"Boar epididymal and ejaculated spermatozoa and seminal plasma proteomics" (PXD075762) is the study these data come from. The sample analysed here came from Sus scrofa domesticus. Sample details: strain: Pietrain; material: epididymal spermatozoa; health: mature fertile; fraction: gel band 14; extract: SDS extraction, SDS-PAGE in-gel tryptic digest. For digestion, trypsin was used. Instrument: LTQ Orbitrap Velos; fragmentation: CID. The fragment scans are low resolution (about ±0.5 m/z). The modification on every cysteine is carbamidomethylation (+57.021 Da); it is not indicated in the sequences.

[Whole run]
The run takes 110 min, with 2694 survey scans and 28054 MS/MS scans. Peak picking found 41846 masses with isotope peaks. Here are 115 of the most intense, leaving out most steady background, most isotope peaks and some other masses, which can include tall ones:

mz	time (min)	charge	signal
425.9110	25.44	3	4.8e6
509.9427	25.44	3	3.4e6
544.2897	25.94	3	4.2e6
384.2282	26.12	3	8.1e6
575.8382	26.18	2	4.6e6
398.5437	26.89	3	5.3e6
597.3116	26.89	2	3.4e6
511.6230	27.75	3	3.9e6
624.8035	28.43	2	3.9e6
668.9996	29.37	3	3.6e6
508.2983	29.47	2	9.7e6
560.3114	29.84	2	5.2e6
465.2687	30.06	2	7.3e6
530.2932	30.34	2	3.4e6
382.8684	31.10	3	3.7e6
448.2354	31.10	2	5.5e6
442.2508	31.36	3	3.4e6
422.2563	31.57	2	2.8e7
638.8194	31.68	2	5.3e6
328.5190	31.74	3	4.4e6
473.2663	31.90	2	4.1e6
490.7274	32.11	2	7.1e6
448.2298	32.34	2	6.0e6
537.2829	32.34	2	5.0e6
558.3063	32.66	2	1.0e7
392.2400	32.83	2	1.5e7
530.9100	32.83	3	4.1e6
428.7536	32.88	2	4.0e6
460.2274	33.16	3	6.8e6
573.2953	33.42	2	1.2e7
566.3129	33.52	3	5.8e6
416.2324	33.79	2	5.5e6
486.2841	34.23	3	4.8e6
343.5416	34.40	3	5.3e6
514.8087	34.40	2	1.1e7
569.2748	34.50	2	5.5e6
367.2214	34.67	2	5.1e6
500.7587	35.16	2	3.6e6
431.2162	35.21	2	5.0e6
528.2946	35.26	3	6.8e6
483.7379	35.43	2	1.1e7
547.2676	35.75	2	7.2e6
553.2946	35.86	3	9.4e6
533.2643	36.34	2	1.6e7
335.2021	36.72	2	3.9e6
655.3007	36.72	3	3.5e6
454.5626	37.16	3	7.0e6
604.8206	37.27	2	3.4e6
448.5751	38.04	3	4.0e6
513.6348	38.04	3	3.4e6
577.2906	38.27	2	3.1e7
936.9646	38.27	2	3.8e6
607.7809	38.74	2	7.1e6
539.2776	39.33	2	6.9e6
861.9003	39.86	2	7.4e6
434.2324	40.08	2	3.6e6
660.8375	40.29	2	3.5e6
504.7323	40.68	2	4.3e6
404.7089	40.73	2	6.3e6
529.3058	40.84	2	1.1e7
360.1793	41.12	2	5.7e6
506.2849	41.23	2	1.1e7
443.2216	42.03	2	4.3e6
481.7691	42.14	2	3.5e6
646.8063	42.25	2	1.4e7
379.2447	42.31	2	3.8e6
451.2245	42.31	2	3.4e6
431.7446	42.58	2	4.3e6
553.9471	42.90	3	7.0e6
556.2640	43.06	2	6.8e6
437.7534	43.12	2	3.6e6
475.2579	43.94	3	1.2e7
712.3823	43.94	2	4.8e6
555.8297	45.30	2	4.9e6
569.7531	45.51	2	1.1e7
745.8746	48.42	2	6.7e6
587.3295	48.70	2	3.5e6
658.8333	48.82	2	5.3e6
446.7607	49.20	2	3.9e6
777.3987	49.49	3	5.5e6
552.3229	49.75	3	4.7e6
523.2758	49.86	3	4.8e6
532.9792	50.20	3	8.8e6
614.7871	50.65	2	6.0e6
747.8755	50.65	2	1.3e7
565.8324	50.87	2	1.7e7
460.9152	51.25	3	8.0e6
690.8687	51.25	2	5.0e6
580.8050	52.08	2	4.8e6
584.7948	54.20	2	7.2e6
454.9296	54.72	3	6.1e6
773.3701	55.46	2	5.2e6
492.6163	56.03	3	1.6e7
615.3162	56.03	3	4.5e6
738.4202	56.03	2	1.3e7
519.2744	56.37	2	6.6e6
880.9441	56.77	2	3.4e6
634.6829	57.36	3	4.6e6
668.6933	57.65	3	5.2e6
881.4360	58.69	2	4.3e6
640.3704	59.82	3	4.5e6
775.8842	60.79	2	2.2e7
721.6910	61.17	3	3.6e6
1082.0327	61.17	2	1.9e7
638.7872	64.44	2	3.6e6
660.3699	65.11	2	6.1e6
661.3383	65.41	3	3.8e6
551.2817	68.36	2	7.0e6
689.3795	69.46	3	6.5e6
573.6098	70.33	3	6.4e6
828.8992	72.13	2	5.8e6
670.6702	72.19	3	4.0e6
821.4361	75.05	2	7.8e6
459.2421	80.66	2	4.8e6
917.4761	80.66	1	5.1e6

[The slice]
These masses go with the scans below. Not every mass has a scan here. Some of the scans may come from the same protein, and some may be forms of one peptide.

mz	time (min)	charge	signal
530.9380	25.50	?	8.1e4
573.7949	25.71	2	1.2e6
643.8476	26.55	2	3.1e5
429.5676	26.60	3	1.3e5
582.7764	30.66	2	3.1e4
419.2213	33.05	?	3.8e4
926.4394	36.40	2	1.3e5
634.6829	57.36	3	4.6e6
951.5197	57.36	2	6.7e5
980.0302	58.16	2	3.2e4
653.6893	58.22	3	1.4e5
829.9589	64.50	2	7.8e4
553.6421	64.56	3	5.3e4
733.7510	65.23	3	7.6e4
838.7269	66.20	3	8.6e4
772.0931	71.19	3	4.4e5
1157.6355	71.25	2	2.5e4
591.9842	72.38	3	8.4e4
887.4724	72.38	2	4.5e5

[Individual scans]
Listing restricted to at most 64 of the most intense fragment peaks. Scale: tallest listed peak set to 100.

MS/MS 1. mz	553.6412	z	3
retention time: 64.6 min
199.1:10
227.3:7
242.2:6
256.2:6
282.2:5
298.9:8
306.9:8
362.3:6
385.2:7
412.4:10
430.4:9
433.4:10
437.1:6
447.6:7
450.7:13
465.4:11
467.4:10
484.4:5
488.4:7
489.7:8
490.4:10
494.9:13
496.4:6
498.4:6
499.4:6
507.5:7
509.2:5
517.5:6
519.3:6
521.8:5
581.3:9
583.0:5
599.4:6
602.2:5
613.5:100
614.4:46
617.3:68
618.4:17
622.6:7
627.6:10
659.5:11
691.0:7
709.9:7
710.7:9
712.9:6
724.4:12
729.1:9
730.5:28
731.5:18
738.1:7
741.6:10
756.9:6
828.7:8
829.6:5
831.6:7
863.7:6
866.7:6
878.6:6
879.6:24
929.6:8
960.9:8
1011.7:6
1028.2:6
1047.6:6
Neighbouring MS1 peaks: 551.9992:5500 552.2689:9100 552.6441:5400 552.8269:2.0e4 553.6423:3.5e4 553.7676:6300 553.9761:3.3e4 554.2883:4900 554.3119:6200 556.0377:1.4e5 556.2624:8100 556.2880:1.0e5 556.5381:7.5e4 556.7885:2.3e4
Fragment ions:
  613.5 y5
  741.6 y6
  828.7 y7
  929.6 y8
  465.4 y8++
  521.8 y9++
  738.1 y13++
  433.4 b4
  617.3 b6
  730.5 b7
  831.6 b8
  498.4 y4-H2O
  499.4 y4-NH3
  724.4 y6-NH3
  729.1 y13-H2O++
  599.4 b6-H2O
  450.7 b9-H2O++
  627.6 b12-H2O++
  614.4 y5 13C
  618.4 b6 13C
  829.6 y7 13C
Shortlist:
1) PSFTALLTSQPQIQK 0.99

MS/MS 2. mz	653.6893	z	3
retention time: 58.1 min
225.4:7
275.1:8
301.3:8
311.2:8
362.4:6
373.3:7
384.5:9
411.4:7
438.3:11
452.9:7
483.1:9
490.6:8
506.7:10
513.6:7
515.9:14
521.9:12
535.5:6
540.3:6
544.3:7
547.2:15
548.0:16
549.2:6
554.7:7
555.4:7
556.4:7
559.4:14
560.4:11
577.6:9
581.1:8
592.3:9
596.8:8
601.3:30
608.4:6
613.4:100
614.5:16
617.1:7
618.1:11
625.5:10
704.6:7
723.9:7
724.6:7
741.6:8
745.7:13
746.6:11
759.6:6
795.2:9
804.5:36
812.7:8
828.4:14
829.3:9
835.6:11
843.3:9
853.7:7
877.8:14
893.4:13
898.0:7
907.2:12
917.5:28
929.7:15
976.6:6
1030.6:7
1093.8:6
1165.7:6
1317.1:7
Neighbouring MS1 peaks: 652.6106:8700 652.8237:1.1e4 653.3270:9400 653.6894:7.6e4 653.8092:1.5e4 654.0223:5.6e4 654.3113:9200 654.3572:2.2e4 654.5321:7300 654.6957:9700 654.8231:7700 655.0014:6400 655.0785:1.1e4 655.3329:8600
Relative to scan 1, the neutral mass is about 300.14 Da heavier. The peaks in common include scan 1's y5, y6, y7, y8 and y9++. Shifted by that mass: that scan's b6 to 917.5 (b9 here), b7 to 1030.6 (b10 here).
Fragment ions:
  275.1 y2
  613.4 y5
  741.6 y6
  828.4 y7
  929.7 y8
  521.9 y9++
  301.3 b3
  804.5 b8
  917.5 b9
  1030.6 b10
  515.9 b10++
  843.3 b16++
  907.2 b17++
  724.6 y6-NH3
  898.0 b17-H2O++
  614.5 y5 13C
  829.3 y7 13C
Shortlist:
1) GKDPSFTALLTSQPQIQK 0.99

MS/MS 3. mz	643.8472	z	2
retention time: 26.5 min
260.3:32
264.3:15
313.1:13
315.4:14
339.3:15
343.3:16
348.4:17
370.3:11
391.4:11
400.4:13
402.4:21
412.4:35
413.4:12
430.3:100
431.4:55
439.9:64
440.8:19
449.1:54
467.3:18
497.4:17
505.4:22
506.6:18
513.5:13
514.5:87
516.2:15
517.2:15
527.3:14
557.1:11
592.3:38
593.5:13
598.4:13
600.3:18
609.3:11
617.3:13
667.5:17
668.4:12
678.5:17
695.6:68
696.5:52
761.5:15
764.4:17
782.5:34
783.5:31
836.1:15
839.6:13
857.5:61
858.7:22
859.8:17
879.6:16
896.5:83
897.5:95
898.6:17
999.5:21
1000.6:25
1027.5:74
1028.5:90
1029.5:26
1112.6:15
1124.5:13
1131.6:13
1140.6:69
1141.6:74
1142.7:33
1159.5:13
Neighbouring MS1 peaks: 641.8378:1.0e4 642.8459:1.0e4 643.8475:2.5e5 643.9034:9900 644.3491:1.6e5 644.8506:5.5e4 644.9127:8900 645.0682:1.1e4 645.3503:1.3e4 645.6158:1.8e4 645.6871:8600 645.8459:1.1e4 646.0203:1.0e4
Fragment ions:
  260.3 y2
  391.4 y3
  505.4 y4
  592.3 y5
  857.5 y8
  343.3 b3
  430.3 b4
  527.3 b5
  695.6 b7
  348.4 b7++
  782.5 b8
  896.5 b9
  1027.5 b10
  514.5 b10++
  1140.6 b11
  412.4 b4-H2O
  678.5 b7-NH3
  764.4 b8-H2O
  879.6 b9-NH3
  315.4 a3
  667.5 a7
  999.5 a10
  413.4 b4-H2O 13C
  593.5 y5 13C
  858.7 y8 13C
Shortlist:
1) RSVSPPASNMLK 0.99

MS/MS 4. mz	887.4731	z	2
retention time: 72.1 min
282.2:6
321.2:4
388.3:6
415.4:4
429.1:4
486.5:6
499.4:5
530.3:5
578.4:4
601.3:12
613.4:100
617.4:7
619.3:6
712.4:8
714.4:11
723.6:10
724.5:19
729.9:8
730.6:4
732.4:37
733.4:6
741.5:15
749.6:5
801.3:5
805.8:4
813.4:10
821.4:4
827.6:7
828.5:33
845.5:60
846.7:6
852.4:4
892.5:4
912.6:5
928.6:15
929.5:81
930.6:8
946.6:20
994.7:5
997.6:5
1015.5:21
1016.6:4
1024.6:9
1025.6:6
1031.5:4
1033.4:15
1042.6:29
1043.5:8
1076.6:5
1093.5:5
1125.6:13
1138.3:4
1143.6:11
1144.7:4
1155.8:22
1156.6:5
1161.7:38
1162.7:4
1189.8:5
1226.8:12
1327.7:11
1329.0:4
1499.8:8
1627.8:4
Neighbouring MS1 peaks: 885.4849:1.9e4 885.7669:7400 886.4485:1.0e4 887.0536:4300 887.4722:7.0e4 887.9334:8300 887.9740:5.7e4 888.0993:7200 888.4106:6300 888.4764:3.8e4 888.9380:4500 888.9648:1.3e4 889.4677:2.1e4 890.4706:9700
Compared with scan 1, the neutral mass is about 115.03 Da heavier. The peaks in common include that scan's y5, y6, y7 and y8. Moved by the same mass: scan 1's b6 to 732.4 (b7 here), b7 to 845.5 (b8 here), b8 to 946.6 (b9 here).
Fragment ions:
  388.3 y3
  613.4 y5
  741.5 y6
  828.5 y7
  929.5 y8
  1042.6 y9
  1155.8 y10
  578.4 y10++
  1226.8 y11
  1327.7 y12
  619.3 b6
  732.4 b7
  845.5 b8
  946.6 b9
  1033.4 b10
  1161.7 b11
  1499.8 b14
  1627.8 b15
  499.4 y4-NH3
  723.6 y6-H2O
  724.5 y6-NH3
  912.6 y8-NH3
  1024.6 y9-H2O
  282.2 b3-H2O
  429.1 b4-H2O
  530.3 b5-H2O
  601.3 b6-H2O
  714.4 b7-H2O
  827.6 b8-H2O
  928.6 b9-H2O
  1015.5 b10-H2O
  1143.6 b11-H2O
  733.4 b7 13C
  846.7 b8 13C
  930.6 y8 13C
  1016.6 b10-H2O 13C
  1043.5 y9 13C
  1156.6 y10 13C
  1162.7 b11 13C
Shortlist:
1) DPSFTALLTSQPQIQK 0.99

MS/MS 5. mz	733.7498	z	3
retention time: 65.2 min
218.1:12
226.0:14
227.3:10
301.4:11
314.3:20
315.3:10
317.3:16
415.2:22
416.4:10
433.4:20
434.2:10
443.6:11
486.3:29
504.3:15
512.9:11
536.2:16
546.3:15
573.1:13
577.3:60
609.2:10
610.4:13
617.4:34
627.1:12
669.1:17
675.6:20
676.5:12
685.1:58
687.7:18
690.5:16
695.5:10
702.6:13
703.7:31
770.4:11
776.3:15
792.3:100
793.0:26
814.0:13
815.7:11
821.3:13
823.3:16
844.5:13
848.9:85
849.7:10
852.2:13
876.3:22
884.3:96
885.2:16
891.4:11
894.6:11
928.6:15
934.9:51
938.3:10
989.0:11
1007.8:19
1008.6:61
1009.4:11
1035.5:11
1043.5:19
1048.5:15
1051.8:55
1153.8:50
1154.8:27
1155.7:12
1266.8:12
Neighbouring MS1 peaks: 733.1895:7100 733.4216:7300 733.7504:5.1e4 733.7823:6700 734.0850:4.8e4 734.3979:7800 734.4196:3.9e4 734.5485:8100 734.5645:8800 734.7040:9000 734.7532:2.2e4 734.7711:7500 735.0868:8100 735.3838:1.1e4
Compared with scan 1, the neutral mass is about 540.33 Da heavier. The peaks in common include scan 1's b4 and b6. Shifted by that mass, divided by the ion's charge: that scan's y5 to 1153.8 (y10 here), y9++ to 792.3 (y14++ here).
Fragment ions:
  218.1 y2
  317.3 y3
  687.7 y6
  815.7 y7
  928.6 y8
  1153.8 y10
  577.3 y10++
  685.1 y12++
  792.3 y14++
  848.9 y15++
  884.3 y16++
  934.9 y17++
  1051.8 y19++
  433.4 b4
  504.3 b5
  617.4 b6
  821.3 b15++
  314.3 b3-H2O
  415.2 b4-H2O
  486.3 b5-H2O
  1154.8 y10 13C
Shortlist:
1) PSFTALLTSQPQIQKEIVAK 0.99

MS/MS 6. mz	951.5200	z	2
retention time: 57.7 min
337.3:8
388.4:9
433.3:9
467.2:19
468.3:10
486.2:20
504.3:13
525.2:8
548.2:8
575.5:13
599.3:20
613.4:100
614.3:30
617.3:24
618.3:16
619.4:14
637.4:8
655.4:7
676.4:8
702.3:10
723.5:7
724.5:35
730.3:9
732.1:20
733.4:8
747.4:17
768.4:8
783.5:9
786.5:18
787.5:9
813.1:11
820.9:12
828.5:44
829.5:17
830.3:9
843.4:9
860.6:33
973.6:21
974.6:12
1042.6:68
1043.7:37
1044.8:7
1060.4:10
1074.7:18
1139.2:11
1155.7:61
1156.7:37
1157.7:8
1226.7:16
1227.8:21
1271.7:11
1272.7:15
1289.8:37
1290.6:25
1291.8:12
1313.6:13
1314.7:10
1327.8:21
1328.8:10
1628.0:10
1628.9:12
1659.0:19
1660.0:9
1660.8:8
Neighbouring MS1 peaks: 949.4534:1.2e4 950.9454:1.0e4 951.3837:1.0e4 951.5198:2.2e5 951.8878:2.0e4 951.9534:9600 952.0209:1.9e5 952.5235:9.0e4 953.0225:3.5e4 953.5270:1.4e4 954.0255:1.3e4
Relative to scan 2, the neutral mass is about 57.02 Da lighter. Shared peaks include that scan's y5 and y7. Moved by the same mass: scan 2's b8 to 747.4 (b7 here), b9 to 860.6 (b8 here), b10 to 973.6 (b9 here).
Fragment ions:
  388.4 y3
  613.4 y5
  828.5 y7
  1042.6 y9
  1155.7 y10
  1226.7 y11
  1327.8 y12
  1659.0 y15
  676.4 b6
  747.4 b7
  860.6 b8
  973.6 b9
  1074.7 b10
  1289.8 b12
  1628.0 b15
  723.5 y6-H2O
  655.4 y12-H2O++
  730.3 b7-NH3
  843.4 b8-NH3
  1271.7 b12-H2O
  1272.7 b12-NH3
  614.3 y5 13C
  829.5 y7 13C
  974.6 b9 13C
  1043.7 y9 13C
  1156.7 y10 13C
  1290.6 b12 13C
  1328.8 y12 13C
  1628.9 b15 13C
  1660.0 y15 13C
Shortlist:
1) KDPSFTALLTSQPQIQK 0.99

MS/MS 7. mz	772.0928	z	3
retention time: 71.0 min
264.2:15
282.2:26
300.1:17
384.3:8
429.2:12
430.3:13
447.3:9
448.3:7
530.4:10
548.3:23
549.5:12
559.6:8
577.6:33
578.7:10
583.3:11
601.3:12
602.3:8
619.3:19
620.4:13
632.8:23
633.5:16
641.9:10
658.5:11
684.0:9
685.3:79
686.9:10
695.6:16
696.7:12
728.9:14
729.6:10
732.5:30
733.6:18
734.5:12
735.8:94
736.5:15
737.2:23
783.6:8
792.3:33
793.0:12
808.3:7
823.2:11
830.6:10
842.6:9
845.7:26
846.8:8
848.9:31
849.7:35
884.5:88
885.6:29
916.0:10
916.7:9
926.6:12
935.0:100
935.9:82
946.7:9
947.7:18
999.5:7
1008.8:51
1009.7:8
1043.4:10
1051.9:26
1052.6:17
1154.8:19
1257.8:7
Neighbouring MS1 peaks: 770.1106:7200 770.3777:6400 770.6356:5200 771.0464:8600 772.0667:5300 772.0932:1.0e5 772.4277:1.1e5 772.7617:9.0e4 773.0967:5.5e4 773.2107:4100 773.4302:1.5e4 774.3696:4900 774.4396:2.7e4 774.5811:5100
Relative to scan 5, this peptide measures about 115.03 Da heavier. Recurring here: scan 5's y10++, y14++, y15++, y16++, y17++ and y19++. Shifted by that mass: scan 5's b4 to 548.3 (b5 here), b5 to 619.3 (b6 here), b6 to 732.5 (b7 here).
Fragment ions:
  430.3 y4
  577.6 y10++
  735.8 y13++
  792.3 y14++
  848.9 y15++
  884.5 y16++
  935.0 y17++
  1051.9 y19++
  300.1 b3
  447.3 b4
  548.3 b5
  619.3 b6
  732.5 b7
  946.7 b9
  282.2 b3-H2O
  429.2 b4-H2O
  530.4 b5-H2O
  601.3 b6-H2O
  685.3 y12++ or b13-H2O++
  733.6 b7 13C
Shortlist:
1) DPSFTALLTSQPQIQKEIVAK 0.99

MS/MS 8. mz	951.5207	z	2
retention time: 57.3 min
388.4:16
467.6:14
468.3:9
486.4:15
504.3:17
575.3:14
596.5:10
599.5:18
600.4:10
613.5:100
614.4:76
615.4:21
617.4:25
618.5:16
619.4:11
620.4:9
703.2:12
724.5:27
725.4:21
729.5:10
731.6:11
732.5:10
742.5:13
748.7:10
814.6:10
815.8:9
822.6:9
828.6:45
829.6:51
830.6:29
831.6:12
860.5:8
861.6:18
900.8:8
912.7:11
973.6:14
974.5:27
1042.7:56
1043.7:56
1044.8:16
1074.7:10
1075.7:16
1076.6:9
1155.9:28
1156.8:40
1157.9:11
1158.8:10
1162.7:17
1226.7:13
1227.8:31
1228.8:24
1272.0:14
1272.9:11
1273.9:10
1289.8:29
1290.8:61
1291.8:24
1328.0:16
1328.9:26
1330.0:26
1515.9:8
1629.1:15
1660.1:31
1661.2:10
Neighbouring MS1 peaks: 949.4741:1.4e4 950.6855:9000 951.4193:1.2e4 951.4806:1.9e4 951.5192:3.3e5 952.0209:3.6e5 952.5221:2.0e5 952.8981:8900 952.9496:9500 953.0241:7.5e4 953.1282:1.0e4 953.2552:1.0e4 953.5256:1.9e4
The same precursor as scan 6 and at about the same time. Recurring here: scan 6's b10, b12, y3, y5, y7, y9, y10 and y11.
Fragment ions:
  388.4 y3
  613.5 y5
  828.6 y7
  1042.7 y9
  1155.9 y10
  1226.7 y11
  575.3 b5
  860.5 b8
  973.6 b9
  1074.7 b10
  1289.8 b12
  814.6 b15++
  596.5 y5-NH3
  724.5 y6-NH3
  729.5 b7-H2O
Shortlist:
1) KDPSFTALLTSQPQIQK 0.99

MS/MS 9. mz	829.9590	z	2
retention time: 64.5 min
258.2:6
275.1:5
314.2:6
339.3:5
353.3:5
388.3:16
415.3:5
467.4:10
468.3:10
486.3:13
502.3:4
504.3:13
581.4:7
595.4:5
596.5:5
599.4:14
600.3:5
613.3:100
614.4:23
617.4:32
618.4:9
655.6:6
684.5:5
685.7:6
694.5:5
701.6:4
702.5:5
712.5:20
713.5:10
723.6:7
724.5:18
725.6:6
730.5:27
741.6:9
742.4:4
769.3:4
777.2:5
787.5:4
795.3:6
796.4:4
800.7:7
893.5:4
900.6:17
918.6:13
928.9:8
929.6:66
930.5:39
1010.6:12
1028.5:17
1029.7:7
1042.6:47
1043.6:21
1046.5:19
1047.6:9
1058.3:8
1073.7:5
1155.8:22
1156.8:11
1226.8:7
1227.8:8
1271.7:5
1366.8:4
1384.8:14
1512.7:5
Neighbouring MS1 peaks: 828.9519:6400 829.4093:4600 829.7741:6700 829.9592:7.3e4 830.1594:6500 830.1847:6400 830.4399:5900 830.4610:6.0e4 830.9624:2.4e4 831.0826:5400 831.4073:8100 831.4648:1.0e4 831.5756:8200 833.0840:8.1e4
The same neutral mass as scan 1, in a different charge state and at about the same time. Recurring here: that scan's b6, b7, y5, y6 and y8.
Fragment ions:
  275.1 y2
  388.3 y3
  613.3 y5
  741.6 y6
  929.6 y8
  1042.6 y9
  1155.8 y10
  1226.8 y11
  504.3 b5
  617.4 b6
  730.5 b7
  918.6 b9
  1046.5 b10
  1271.7 b12
  1384.8 b13
  1512.7 b14
  258.2 y2-NH3
  595.4 y5-H2O
  723.6 y6-H2O
  724.5 y6-NH3
  314.2 b3-H2O
  415.3 b4-H2O
  486.3 b5-H2O
  599.4 b6-H2O
  712.5 b7-H2O
  900.6 b9-H2O
  1028.5 b10-H2O
  1366.8 b13-H2O
  702.5 a7
  614.4 y5 13C
  618.4 b6 13C
  713.5 b7-H2O 13C
  725.6 y6-NH3 13C
  742.4 y6 13C
  930.5 y8 13C
  1043.6 y9 13C
  1047.6 b10 13C
  1156.8 y10 13C
Shortlist:
1) PSFTALLTSQPQIQK 0.99

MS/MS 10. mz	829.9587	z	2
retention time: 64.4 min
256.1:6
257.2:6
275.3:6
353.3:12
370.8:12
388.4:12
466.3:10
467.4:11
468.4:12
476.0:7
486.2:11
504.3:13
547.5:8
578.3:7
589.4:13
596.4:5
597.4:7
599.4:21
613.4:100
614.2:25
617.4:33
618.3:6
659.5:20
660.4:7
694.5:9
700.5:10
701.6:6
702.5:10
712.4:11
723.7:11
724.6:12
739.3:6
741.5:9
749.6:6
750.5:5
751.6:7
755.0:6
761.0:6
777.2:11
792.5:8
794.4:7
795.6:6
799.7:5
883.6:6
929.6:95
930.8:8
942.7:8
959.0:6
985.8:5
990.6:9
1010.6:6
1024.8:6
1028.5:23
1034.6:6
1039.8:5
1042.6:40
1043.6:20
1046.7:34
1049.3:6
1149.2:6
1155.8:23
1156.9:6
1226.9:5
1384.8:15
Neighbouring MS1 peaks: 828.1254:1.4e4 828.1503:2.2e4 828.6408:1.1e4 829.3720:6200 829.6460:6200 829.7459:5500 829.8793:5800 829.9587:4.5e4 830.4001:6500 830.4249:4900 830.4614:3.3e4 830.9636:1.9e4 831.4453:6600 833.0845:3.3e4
The same precursor as scan 9 and at about the same time. The peaks in common include scan 9's y2, y3, y5, y6, y8, y9, y10 and y11.
Fragment ions:
  275.3 y2
  388.4 y3
  613.4 y5
  741.5 y6
  929.6 y8
  1042.6 y9
  1155.8 y10
  578.3 y10++
  1226.9 y11
  504.3 b5
  617.4 b6
  1046.7 b10
  1384.8 b13
  596.4 y5-NH3
  1024.8 y9-H2O
  486.2 b5-H2O
  599.4 b6-H2O
  1028.5 b10-H2O
  589.4 a6
  702.5 a7
  618.3 b6 13C
  1043.6 y9 13C
  1156.9 y10 13C
Shortlist:
1) PSFTALLTSQPQIQK 0.99

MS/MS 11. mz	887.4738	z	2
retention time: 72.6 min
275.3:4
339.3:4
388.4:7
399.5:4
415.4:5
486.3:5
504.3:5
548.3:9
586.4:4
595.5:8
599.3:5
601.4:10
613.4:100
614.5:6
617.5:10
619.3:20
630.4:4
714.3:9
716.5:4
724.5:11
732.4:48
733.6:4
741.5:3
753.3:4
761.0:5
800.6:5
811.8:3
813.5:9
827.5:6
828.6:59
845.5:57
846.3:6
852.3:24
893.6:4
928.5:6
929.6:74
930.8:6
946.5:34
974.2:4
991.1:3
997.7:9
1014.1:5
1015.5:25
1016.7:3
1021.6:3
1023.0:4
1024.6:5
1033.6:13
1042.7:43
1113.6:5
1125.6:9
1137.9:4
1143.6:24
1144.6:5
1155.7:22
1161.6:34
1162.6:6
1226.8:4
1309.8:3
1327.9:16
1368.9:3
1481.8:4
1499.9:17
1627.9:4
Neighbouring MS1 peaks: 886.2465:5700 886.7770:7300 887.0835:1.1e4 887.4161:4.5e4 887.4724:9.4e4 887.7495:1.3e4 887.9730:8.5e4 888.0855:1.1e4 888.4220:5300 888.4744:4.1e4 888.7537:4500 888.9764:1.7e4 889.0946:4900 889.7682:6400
Same precursor as scan 4. The peaks in common include that scan's y5, y6, y7, y8, y9, y10, y11 and y12.
Fragment ions:
  275.3 y2
  388.4 y3
  613.4 y5
  741.5 y6
  828.6 y7
  929.6 y8
  1042.7 y9
  1155.7 y10
  1226.8 y11
  1327.9 y12
  548.3 b5
  619.3 b6
  732.4 b7
  845.5 b8
  946.5 b9
  1033.6 b10
  1161.6 b11
  1499.9 b14
  1627.9 b15
  595.5 y5-H2O
  724.5 y6-NH3
  1024.6 y9-H2O
  1309.8 y12-H2O
  601.4 b6-H2O
  714.3 b7-H2O
  827.5 b8-H2O
  928.5 b9-H2O
  1015.5 b10-H2O
  1143.6 b11-H2O
  1481.8 b14-H2O
  614.5 y5 13C
  733.6 b7 13C
  846.3 b8 13C
  930.8 y8 13C
  1162.6 b11 13C
Shortlist:
1) DPSFTALLTSQPQIQK 0.99

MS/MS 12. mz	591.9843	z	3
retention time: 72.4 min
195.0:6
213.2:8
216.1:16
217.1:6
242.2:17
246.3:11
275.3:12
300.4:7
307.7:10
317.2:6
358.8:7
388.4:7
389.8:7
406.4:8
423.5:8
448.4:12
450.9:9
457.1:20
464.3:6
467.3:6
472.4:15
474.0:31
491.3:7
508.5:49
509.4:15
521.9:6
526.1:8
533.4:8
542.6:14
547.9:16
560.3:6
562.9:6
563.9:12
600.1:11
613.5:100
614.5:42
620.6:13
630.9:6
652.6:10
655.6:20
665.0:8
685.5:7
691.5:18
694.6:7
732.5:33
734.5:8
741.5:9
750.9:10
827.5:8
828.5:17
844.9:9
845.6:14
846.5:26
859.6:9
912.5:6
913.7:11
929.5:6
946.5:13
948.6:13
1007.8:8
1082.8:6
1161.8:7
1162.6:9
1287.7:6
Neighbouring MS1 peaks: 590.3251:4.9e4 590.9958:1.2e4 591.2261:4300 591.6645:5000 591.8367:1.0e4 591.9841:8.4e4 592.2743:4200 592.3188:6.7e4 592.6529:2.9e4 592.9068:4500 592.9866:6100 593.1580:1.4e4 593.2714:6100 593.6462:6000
The same neutral mass as scan 4, at another charge and at about the same time. Recurring here: that scan's b8, b9, b11, y3, y5, y6, y7 and y8.
Fragment ions:
  275.3 y2
  388.4 y3
  613.5 y5
  741.5 y6
  828.5 y7
  929.5 y8
  521.9 y9++
  213.2 b2
  300.4 b3
  732.5 b7
  845.6 b8
  423.5 b8++
  946.5 b9
  474.0 b9++
  1161.8 b11
  750.9 b14++
  912.5 y8-NH3
  655.6 y12-H2O++
  827.5 b8-H2O
  508.5 b10-H2O++
  614.5 y5 13C
Shortlist:
1) DPSFTALLTSQPQIQK 0.99

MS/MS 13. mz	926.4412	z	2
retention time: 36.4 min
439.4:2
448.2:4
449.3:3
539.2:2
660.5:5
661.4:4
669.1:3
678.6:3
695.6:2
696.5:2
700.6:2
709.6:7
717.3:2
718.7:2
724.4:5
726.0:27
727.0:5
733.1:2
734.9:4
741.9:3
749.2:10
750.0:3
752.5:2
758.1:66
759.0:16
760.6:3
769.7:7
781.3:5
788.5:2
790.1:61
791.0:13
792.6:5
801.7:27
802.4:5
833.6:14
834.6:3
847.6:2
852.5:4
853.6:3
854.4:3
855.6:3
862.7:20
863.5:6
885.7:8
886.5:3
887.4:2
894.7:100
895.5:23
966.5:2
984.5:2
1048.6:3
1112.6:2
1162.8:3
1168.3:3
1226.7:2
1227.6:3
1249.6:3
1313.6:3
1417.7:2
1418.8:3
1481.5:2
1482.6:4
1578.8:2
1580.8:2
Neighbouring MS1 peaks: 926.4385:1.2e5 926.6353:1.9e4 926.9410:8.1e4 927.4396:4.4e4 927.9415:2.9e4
Fragment ions:
  448.2 y3
  724.4 y5
  852.5 y6
  1313.6 y10
  1578.8 y13
  790.1 y13++
  833.6 y14++
  853.6 y6 13C
Shortlist:
1) SVSPPASNM(+15.99)LKM(+15.99)EWSR 0.99

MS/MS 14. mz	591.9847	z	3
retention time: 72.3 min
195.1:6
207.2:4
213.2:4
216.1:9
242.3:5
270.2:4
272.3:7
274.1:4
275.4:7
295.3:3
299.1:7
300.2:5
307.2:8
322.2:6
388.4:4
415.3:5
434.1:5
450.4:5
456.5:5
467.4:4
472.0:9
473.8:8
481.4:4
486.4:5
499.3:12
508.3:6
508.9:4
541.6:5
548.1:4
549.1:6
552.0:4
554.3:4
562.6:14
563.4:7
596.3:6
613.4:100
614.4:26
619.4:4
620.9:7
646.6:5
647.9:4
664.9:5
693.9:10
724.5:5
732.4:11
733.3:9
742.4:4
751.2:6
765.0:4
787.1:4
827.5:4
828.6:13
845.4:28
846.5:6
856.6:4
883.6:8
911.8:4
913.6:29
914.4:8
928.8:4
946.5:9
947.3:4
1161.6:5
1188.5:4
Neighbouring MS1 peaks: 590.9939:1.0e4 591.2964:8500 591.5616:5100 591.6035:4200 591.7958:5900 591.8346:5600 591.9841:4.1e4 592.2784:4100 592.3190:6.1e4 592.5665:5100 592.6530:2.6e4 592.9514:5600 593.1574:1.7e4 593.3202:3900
The same neutral mass as scan 4, in a different charge state and at about the same time. Recurring here: scan 4's b6, b7, b8, b9, b11, y3, y5 and y7.
Fragment ions:
  388.4 y3
  613.4 y5
  307.2 y5++
  828.6 y7
  213.2 b2
  619.4 b6
  732.4 b7
  845.4 b8
  946.5 b9
  473.8 b9++
  1161.6 b11
  693.9 b13++
  499.3 y4-NH3
  596.3 y5-NH3
  827.5 b8-H2O
  614.4 y5 13C
  846.5 b8 13C
Shortlist:
1) DPSFTALLTSQPQIQK 0.99

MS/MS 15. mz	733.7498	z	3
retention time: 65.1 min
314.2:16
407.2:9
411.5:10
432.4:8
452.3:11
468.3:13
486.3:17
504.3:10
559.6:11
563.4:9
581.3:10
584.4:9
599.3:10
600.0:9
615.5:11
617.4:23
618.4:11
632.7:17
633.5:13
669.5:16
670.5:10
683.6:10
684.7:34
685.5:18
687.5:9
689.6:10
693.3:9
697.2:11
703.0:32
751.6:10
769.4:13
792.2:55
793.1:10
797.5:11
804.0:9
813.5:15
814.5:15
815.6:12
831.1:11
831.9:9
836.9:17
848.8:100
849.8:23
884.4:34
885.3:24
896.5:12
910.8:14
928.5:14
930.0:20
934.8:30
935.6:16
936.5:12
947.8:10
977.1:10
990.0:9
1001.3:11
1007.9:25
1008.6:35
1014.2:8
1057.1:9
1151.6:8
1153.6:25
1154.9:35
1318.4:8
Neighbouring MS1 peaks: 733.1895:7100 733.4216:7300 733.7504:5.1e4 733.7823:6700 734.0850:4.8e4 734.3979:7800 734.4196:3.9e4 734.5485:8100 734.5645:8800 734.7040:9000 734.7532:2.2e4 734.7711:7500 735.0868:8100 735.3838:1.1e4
The same precursor as scan 5 and at about the same time. Recurring here: scan 5's y6, y8, y10, y12++, y14++, y15++, y16++ and y17++.
Fragment ions:
  687.5 y6
  928.5 y8
  1153.6 y10
  684.7 y12++
  792.2 y14++
  848.8 y15++
  884.4 y16++
  934.8 y17++
  1007.9 y18++
  504.3 b5
  617.4 b6
  797.5 y7-H2O
  314.2 b3-H2O
  599.3 b6-H2O
  563.4 b11-H2O++
  618.4 b6 13C
Shortlist:
1) PSFTALLTSQPQIQKEIVAK 0.99

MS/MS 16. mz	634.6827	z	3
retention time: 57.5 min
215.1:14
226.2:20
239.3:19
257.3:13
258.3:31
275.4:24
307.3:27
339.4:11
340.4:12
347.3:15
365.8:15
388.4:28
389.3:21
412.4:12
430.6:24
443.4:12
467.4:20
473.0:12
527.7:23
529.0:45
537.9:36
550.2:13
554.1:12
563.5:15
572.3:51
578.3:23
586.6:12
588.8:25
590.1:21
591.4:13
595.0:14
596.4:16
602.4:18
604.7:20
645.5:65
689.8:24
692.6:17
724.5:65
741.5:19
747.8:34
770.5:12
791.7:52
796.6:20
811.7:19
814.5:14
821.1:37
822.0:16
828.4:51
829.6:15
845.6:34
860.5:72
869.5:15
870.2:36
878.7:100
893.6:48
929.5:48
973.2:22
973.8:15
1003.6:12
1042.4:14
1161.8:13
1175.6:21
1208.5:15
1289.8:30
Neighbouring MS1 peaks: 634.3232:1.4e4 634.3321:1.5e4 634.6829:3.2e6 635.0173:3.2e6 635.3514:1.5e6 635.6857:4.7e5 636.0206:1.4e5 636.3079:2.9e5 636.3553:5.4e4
Same neutral mass as scan 8, at another charge and at about the same time. Shared peaks include that scan's b8, b12, b15++, y3 and y7.
Fragment ions:
  275.4 y2
  388.4 y3
  307.3 y5++
  741.5 y6
  828.4 y7
  929.5 y8
  578.3 y10++
  860.5 b8
  537.9 b10++
  1161.8 b11
  1289.8 b12
  645.5 b12++
  814.5 b15++
  878.7 b16++
  257.3 y2-H2O
  596.4 y5-NH3
  226.2 b2-H2O
  529.0 b10-H2O++
  829.6 y7 13C
Shortlist:
1) KDPSFTALLTSQPQIQK 0.99

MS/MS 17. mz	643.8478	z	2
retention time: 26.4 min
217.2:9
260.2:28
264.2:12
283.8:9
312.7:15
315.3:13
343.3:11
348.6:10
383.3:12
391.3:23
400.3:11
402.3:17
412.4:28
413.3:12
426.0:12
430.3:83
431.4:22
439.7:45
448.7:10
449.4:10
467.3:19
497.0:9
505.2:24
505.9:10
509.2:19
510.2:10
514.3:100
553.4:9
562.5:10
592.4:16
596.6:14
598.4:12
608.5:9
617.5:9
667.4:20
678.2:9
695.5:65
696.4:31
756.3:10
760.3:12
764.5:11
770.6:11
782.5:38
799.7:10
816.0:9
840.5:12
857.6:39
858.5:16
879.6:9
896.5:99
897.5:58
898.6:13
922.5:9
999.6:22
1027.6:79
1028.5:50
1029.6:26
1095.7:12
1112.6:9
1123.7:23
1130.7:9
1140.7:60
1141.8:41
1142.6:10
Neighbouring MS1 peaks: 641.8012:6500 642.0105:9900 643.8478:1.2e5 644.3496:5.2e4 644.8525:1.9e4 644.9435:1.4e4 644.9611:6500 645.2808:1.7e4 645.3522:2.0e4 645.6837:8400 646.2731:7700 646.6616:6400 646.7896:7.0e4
The same precursor as scan 3 and at about the same time. Shared peaks include that scan's b9, b10, b10++, b11, y2, y3, y5 and y8.
Fragment ions:
  260.2 y2
  391.3 y3
  592.4 y5
  857.6 y8
  1130.7 y11
  343.3 b3
  430.3 b4
  695.5 b7
  782.5 b8
  896.5 b9
  1027.6 b10
  514.3 b10++
  1140.7 b11
  412.4 b4-H2O
  764.5 b8-H2O
  879.6 b9-NH3
  1123.7 b11-NH3
  315.3 a3
  402.3 a4
  667.4 a7
  999.6 a10
  431.4 b4 13C
  696.4 b7 13C
  858.5 y8 13C
  897.5 b9 13C
  1028.5 b10 13C
  1141.8 b11 13C
Shortlist:
1) RSVSPPASNMLK 0.99

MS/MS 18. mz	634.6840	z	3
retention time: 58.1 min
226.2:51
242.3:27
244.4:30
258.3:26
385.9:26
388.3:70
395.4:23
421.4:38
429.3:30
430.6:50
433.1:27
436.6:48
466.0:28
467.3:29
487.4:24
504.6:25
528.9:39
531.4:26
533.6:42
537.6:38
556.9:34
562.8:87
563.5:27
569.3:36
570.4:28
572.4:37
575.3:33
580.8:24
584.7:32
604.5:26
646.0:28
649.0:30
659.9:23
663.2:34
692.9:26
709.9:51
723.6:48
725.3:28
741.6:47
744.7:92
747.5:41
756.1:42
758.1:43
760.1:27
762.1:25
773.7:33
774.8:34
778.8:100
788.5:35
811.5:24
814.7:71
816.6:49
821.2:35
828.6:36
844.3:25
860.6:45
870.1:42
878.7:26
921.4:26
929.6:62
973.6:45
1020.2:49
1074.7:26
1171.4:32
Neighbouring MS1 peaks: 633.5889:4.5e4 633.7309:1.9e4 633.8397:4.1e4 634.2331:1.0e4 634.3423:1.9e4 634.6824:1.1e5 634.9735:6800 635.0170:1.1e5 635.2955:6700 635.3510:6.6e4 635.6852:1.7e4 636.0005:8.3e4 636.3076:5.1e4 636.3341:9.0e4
Same neutral mass as scan 8, at another charge. The peaks in common include that scan's b5, b8, b9, b10, b15++, y3 and y7.
Fragment ions:
  388.3 y3
  741.6 y6
  828.6 y7
  929.6 y8
  575.3 b5
  747.5 b7
  860.6 b8
  973.6 b9
  487.4 b9++
  1074.7 b10
  758.1 b14++
  814.7 b15++
  258.3 y2-NH3
  811.5 y7-NH3
  226.2 b2-H2O
  878.7 b16++ or y16-H2O++
Shortlist:
1) KDPSFTALLTSQPQIQK 0.99

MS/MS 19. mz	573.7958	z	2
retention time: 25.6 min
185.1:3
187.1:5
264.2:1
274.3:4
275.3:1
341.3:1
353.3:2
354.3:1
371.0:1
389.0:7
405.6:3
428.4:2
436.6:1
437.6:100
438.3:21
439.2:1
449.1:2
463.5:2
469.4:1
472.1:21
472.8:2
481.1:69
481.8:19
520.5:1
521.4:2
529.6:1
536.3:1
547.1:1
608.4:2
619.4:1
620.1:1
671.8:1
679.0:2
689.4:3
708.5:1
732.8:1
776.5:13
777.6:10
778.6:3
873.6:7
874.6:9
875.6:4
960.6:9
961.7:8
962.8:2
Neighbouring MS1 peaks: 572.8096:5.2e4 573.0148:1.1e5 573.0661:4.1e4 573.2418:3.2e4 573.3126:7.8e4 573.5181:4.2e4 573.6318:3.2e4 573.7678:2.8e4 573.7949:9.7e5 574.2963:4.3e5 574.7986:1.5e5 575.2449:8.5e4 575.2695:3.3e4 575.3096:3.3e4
Relative to scan 13, the neutral mass is about 705.29 Da lighter. Shifted by that mass, divided by the ion's charge: scan 13's y13 to 873.6 (y8 here), y13++ to 437.6 (y8++ here), y14++ to 481.1 (y9++ here).
Fragment ions:
  776.5 y7
  389.0 y7++
  873.6 y8
  437.6 y8++
  960.6 y9
  481.1 y9++
  187.1 b2
  274.3 b3
  428.4 y8-H2O++
  472.1 y9-H2O++
Shortlist:
1) SVSPPASNM(+15.99)LK 0.98

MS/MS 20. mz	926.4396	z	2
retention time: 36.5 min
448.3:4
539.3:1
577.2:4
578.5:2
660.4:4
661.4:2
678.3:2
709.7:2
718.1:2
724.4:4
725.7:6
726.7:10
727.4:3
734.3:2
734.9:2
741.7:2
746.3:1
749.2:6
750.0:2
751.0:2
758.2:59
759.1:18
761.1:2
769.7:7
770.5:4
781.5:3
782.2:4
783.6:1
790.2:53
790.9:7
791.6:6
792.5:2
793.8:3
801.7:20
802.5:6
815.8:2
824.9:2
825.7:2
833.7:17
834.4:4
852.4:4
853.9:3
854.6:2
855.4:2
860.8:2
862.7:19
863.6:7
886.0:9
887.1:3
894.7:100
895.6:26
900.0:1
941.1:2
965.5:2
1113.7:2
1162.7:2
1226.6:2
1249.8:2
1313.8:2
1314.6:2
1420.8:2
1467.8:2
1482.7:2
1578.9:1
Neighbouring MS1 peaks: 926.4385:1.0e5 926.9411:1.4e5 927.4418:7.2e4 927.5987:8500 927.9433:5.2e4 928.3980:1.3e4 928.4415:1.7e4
Same precursor as scan 13 and at about the same time. Shared peaks include that scan's y3, y5, y6, y13++ and y14++.
Fragment ions:
  448.3 y3
  577.2 y4
  724.4 y5
  852.4 y6
  790.2 y13++
  833.7 y14++
  834.4 y6-H2O
Shortlist:
1) SVSPPASNM(+15.99)LKM(+15.99)EWSR 0.99

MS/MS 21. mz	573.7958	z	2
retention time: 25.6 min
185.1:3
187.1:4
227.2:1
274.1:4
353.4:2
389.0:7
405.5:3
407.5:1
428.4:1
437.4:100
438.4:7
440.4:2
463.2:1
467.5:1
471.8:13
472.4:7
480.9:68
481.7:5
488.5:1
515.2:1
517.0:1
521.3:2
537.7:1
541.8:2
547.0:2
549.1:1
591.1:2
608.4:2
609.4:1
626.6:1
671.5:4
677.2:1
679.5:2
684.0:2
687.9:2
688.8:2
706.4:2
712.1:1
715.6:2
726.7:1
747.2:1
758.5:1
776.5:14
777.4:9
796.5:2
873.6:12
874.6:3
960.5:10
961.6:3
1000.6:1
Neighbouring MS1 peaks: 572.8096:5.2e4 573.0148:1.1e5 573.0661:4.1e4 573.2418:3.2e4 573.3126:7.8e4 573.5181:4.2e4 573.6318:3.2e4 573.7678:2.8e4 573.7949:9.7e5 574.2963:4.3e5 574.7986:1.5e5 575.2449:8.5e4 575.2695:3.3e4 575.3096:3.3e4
Same precursor as scan 19 and at about the same time. The peaks in common include that scan's b2, b3, y7, y7++, y8, y8++, y9 and y9++.
Fragment ions:
  679.5 y6
  776.5 y7
  389.0 y7++
  873.6 y8
  437.4 y8++
  960.5 y9
  480.9 y9++
  187.1 b2
  274.1 b3
  471.8 y9-H2O++
  777.4 y7 13C
  874.6 y8 13C
  961.6 y9 13C
Shortlist:
1) SVSPPASNM(+15.99)LK 0.99

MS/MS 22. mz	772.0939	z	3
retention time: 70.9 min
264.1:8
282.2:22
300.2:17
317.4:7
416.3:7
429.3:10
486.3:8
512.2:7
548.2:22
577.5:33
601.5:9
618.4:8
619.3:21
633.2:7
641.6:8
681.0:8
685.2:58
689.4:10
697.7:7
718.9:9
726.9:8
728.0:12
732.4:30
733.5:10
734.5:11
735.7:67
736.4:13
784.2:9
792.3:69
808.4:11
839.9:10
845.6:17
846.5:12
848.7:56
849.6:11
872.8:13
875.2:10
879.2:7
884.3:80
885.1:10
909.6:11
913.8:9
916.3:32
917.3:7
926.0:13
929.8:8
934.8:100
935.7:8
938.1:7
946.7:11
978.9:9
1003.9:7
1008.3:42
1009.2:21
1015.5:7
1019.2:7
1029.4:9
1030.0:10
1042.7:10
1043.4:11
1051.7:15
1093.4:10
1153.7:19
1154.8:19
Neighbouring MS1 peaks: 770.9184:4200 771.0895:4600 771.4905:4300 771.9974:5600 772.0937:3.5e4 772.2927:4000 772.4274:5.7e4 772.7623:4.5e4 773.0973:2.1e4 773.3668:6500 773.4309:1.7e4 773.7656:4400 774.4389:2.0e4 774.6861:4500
The same precursor as scan 7 and at about the same time. The peaks in common include that scan's b9, y10++, y13++, y14++, y15++, y16++, y17++ and y19++.
Fragment ions:
  317.4 y3
  1153.7 y10
  577.5 y10++
  641.6 y11++
  685.2 y12++
  735.7 y13++
  792.3 y14++
  848.7 y15++
  884.3 y16++
  934.8 y17++
  1008.3 y18++
  1051.7 y19++
  548.2 b5
  619.3 b6
  732.4 b7
  845.6 b8
  946.7 b9
  875.2 y16-H2O++
  282.2 b3-H2O
  429.3 b4-H2O
  1015.5 b10-H2O
  300.2 b3 or y3-NH3
  733.5 b7 13C
  846.5 b8 13C
Shortlist:
1) DPSFTALLTSQPQIQKEIVAK 0.99

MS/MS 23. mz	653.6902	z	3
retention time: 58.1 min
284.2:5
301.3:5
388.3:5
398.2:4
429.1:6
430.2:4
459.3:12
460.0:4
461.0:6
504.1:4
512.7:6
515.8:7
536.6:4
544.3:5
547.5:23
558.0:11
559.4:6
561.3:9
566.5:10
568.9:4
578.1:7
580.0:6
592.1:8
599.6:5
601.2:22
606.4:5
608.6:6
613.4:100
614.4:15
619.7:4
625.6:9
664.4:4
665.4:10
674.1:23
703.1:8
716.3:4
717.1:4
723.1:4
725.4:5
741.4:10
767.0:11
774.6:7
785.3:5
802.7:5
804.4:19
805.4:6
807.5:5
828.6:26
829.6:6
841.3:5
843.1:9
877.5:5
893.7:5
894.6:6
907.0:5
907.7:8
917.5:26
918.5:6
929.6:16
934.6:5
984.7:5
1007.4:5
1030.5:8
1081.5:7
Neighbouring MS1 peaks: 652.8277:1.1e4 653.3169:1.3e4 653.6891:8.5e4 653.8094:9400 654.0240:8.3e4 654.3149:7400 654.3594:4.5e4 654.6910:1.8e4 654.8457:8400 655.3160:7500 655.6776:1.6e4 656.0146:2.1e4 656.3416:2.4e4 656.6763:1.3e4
Same precursor as scan 2 and at about the same time. The peaks in common include that scan's b10, b10++, b16++, b17++, y5, y6, y7 and y8.
Fragment ions:
  388.3 y3
  613.4 y5
  741.4 y6
  828.6 y7
  929.6 y8
  664.4 y12++
  301.3 b3
  398.2 b4
  804.4 b8
  917.5 b9
  459.3 b9++
  1030.5 b10
  515.8 b10++
  566.5 b11++
  674.1 b13++
  843.1 b16++
  907.0 b17++
  284.2 b3-NH3
  716.3 b7-NH3
  614.4 y5 13C
  805.4 b8 13C
  829.6 y7 13C
  918.5 b9 13C
Shortlist:
1) GKDPSFTALLTSQPQIQK 0.99

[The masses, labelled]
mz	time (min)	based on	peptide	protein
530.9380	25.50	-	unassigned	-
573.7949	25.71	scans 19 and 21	SVSPPASNM(+15.99)LK	CRISP2
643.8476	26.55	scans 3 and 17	RSVSPPASNMLK	CRISP2
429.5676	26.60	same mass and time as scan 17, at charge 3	RSVSPPASNMLK	CRISP2
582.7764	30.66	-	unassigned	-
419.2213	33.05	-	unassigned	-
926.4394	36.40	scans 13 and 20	SVSPPASNM(+15.99)LKM(+15.99)EWSR	CRISP2
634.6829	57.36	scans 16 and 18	KDPSFTALLTSQPQIQK	CRISP2
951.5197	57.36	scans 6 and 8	KDPSFTALLTSQPQIQK	CRISP2
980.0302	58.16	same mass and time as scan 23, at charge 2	GKDPSFTALLTSQPQIQK	CRISP2
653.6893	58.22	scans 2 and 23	GKDPSFTALLTSQPQIQK	CRISP2
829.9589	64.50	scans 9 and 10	PSFTALLTSQPQIQK	CRISP2
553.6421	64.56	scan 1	PSFTALLTSQPQIQK	CRISP2
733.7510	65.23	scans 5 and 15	PSFTALLTSQPQIQKEIVAK	CRISP2
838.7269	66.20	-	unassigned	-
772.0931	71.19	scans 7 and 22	DPSFTALLTSQPQIQKEIVAK	CRISP2
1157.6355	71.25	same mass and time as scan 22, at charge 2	DPSFTALLTSQPQIQKEIVAK	CRISP2
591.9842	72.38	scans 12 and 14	DPSFTALLTSQPQIQK	CRISP2
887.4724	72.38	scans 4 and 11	DPSFTALLTSQPQIQK	CRISP2

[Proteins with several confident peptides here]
- Scans 1, 2, 3, 4, 5, 6, 7, 8, 9, 10, 11, 12, 13, 14, 15, 16, 17, 18, 19, 20, 21, 22 and 23: 9 peptides of Cysteine-rich secretory protein 2 (CRISP2, F1RPZ6). These scans cover residues 22-44 and 50-66 of its 244 residues.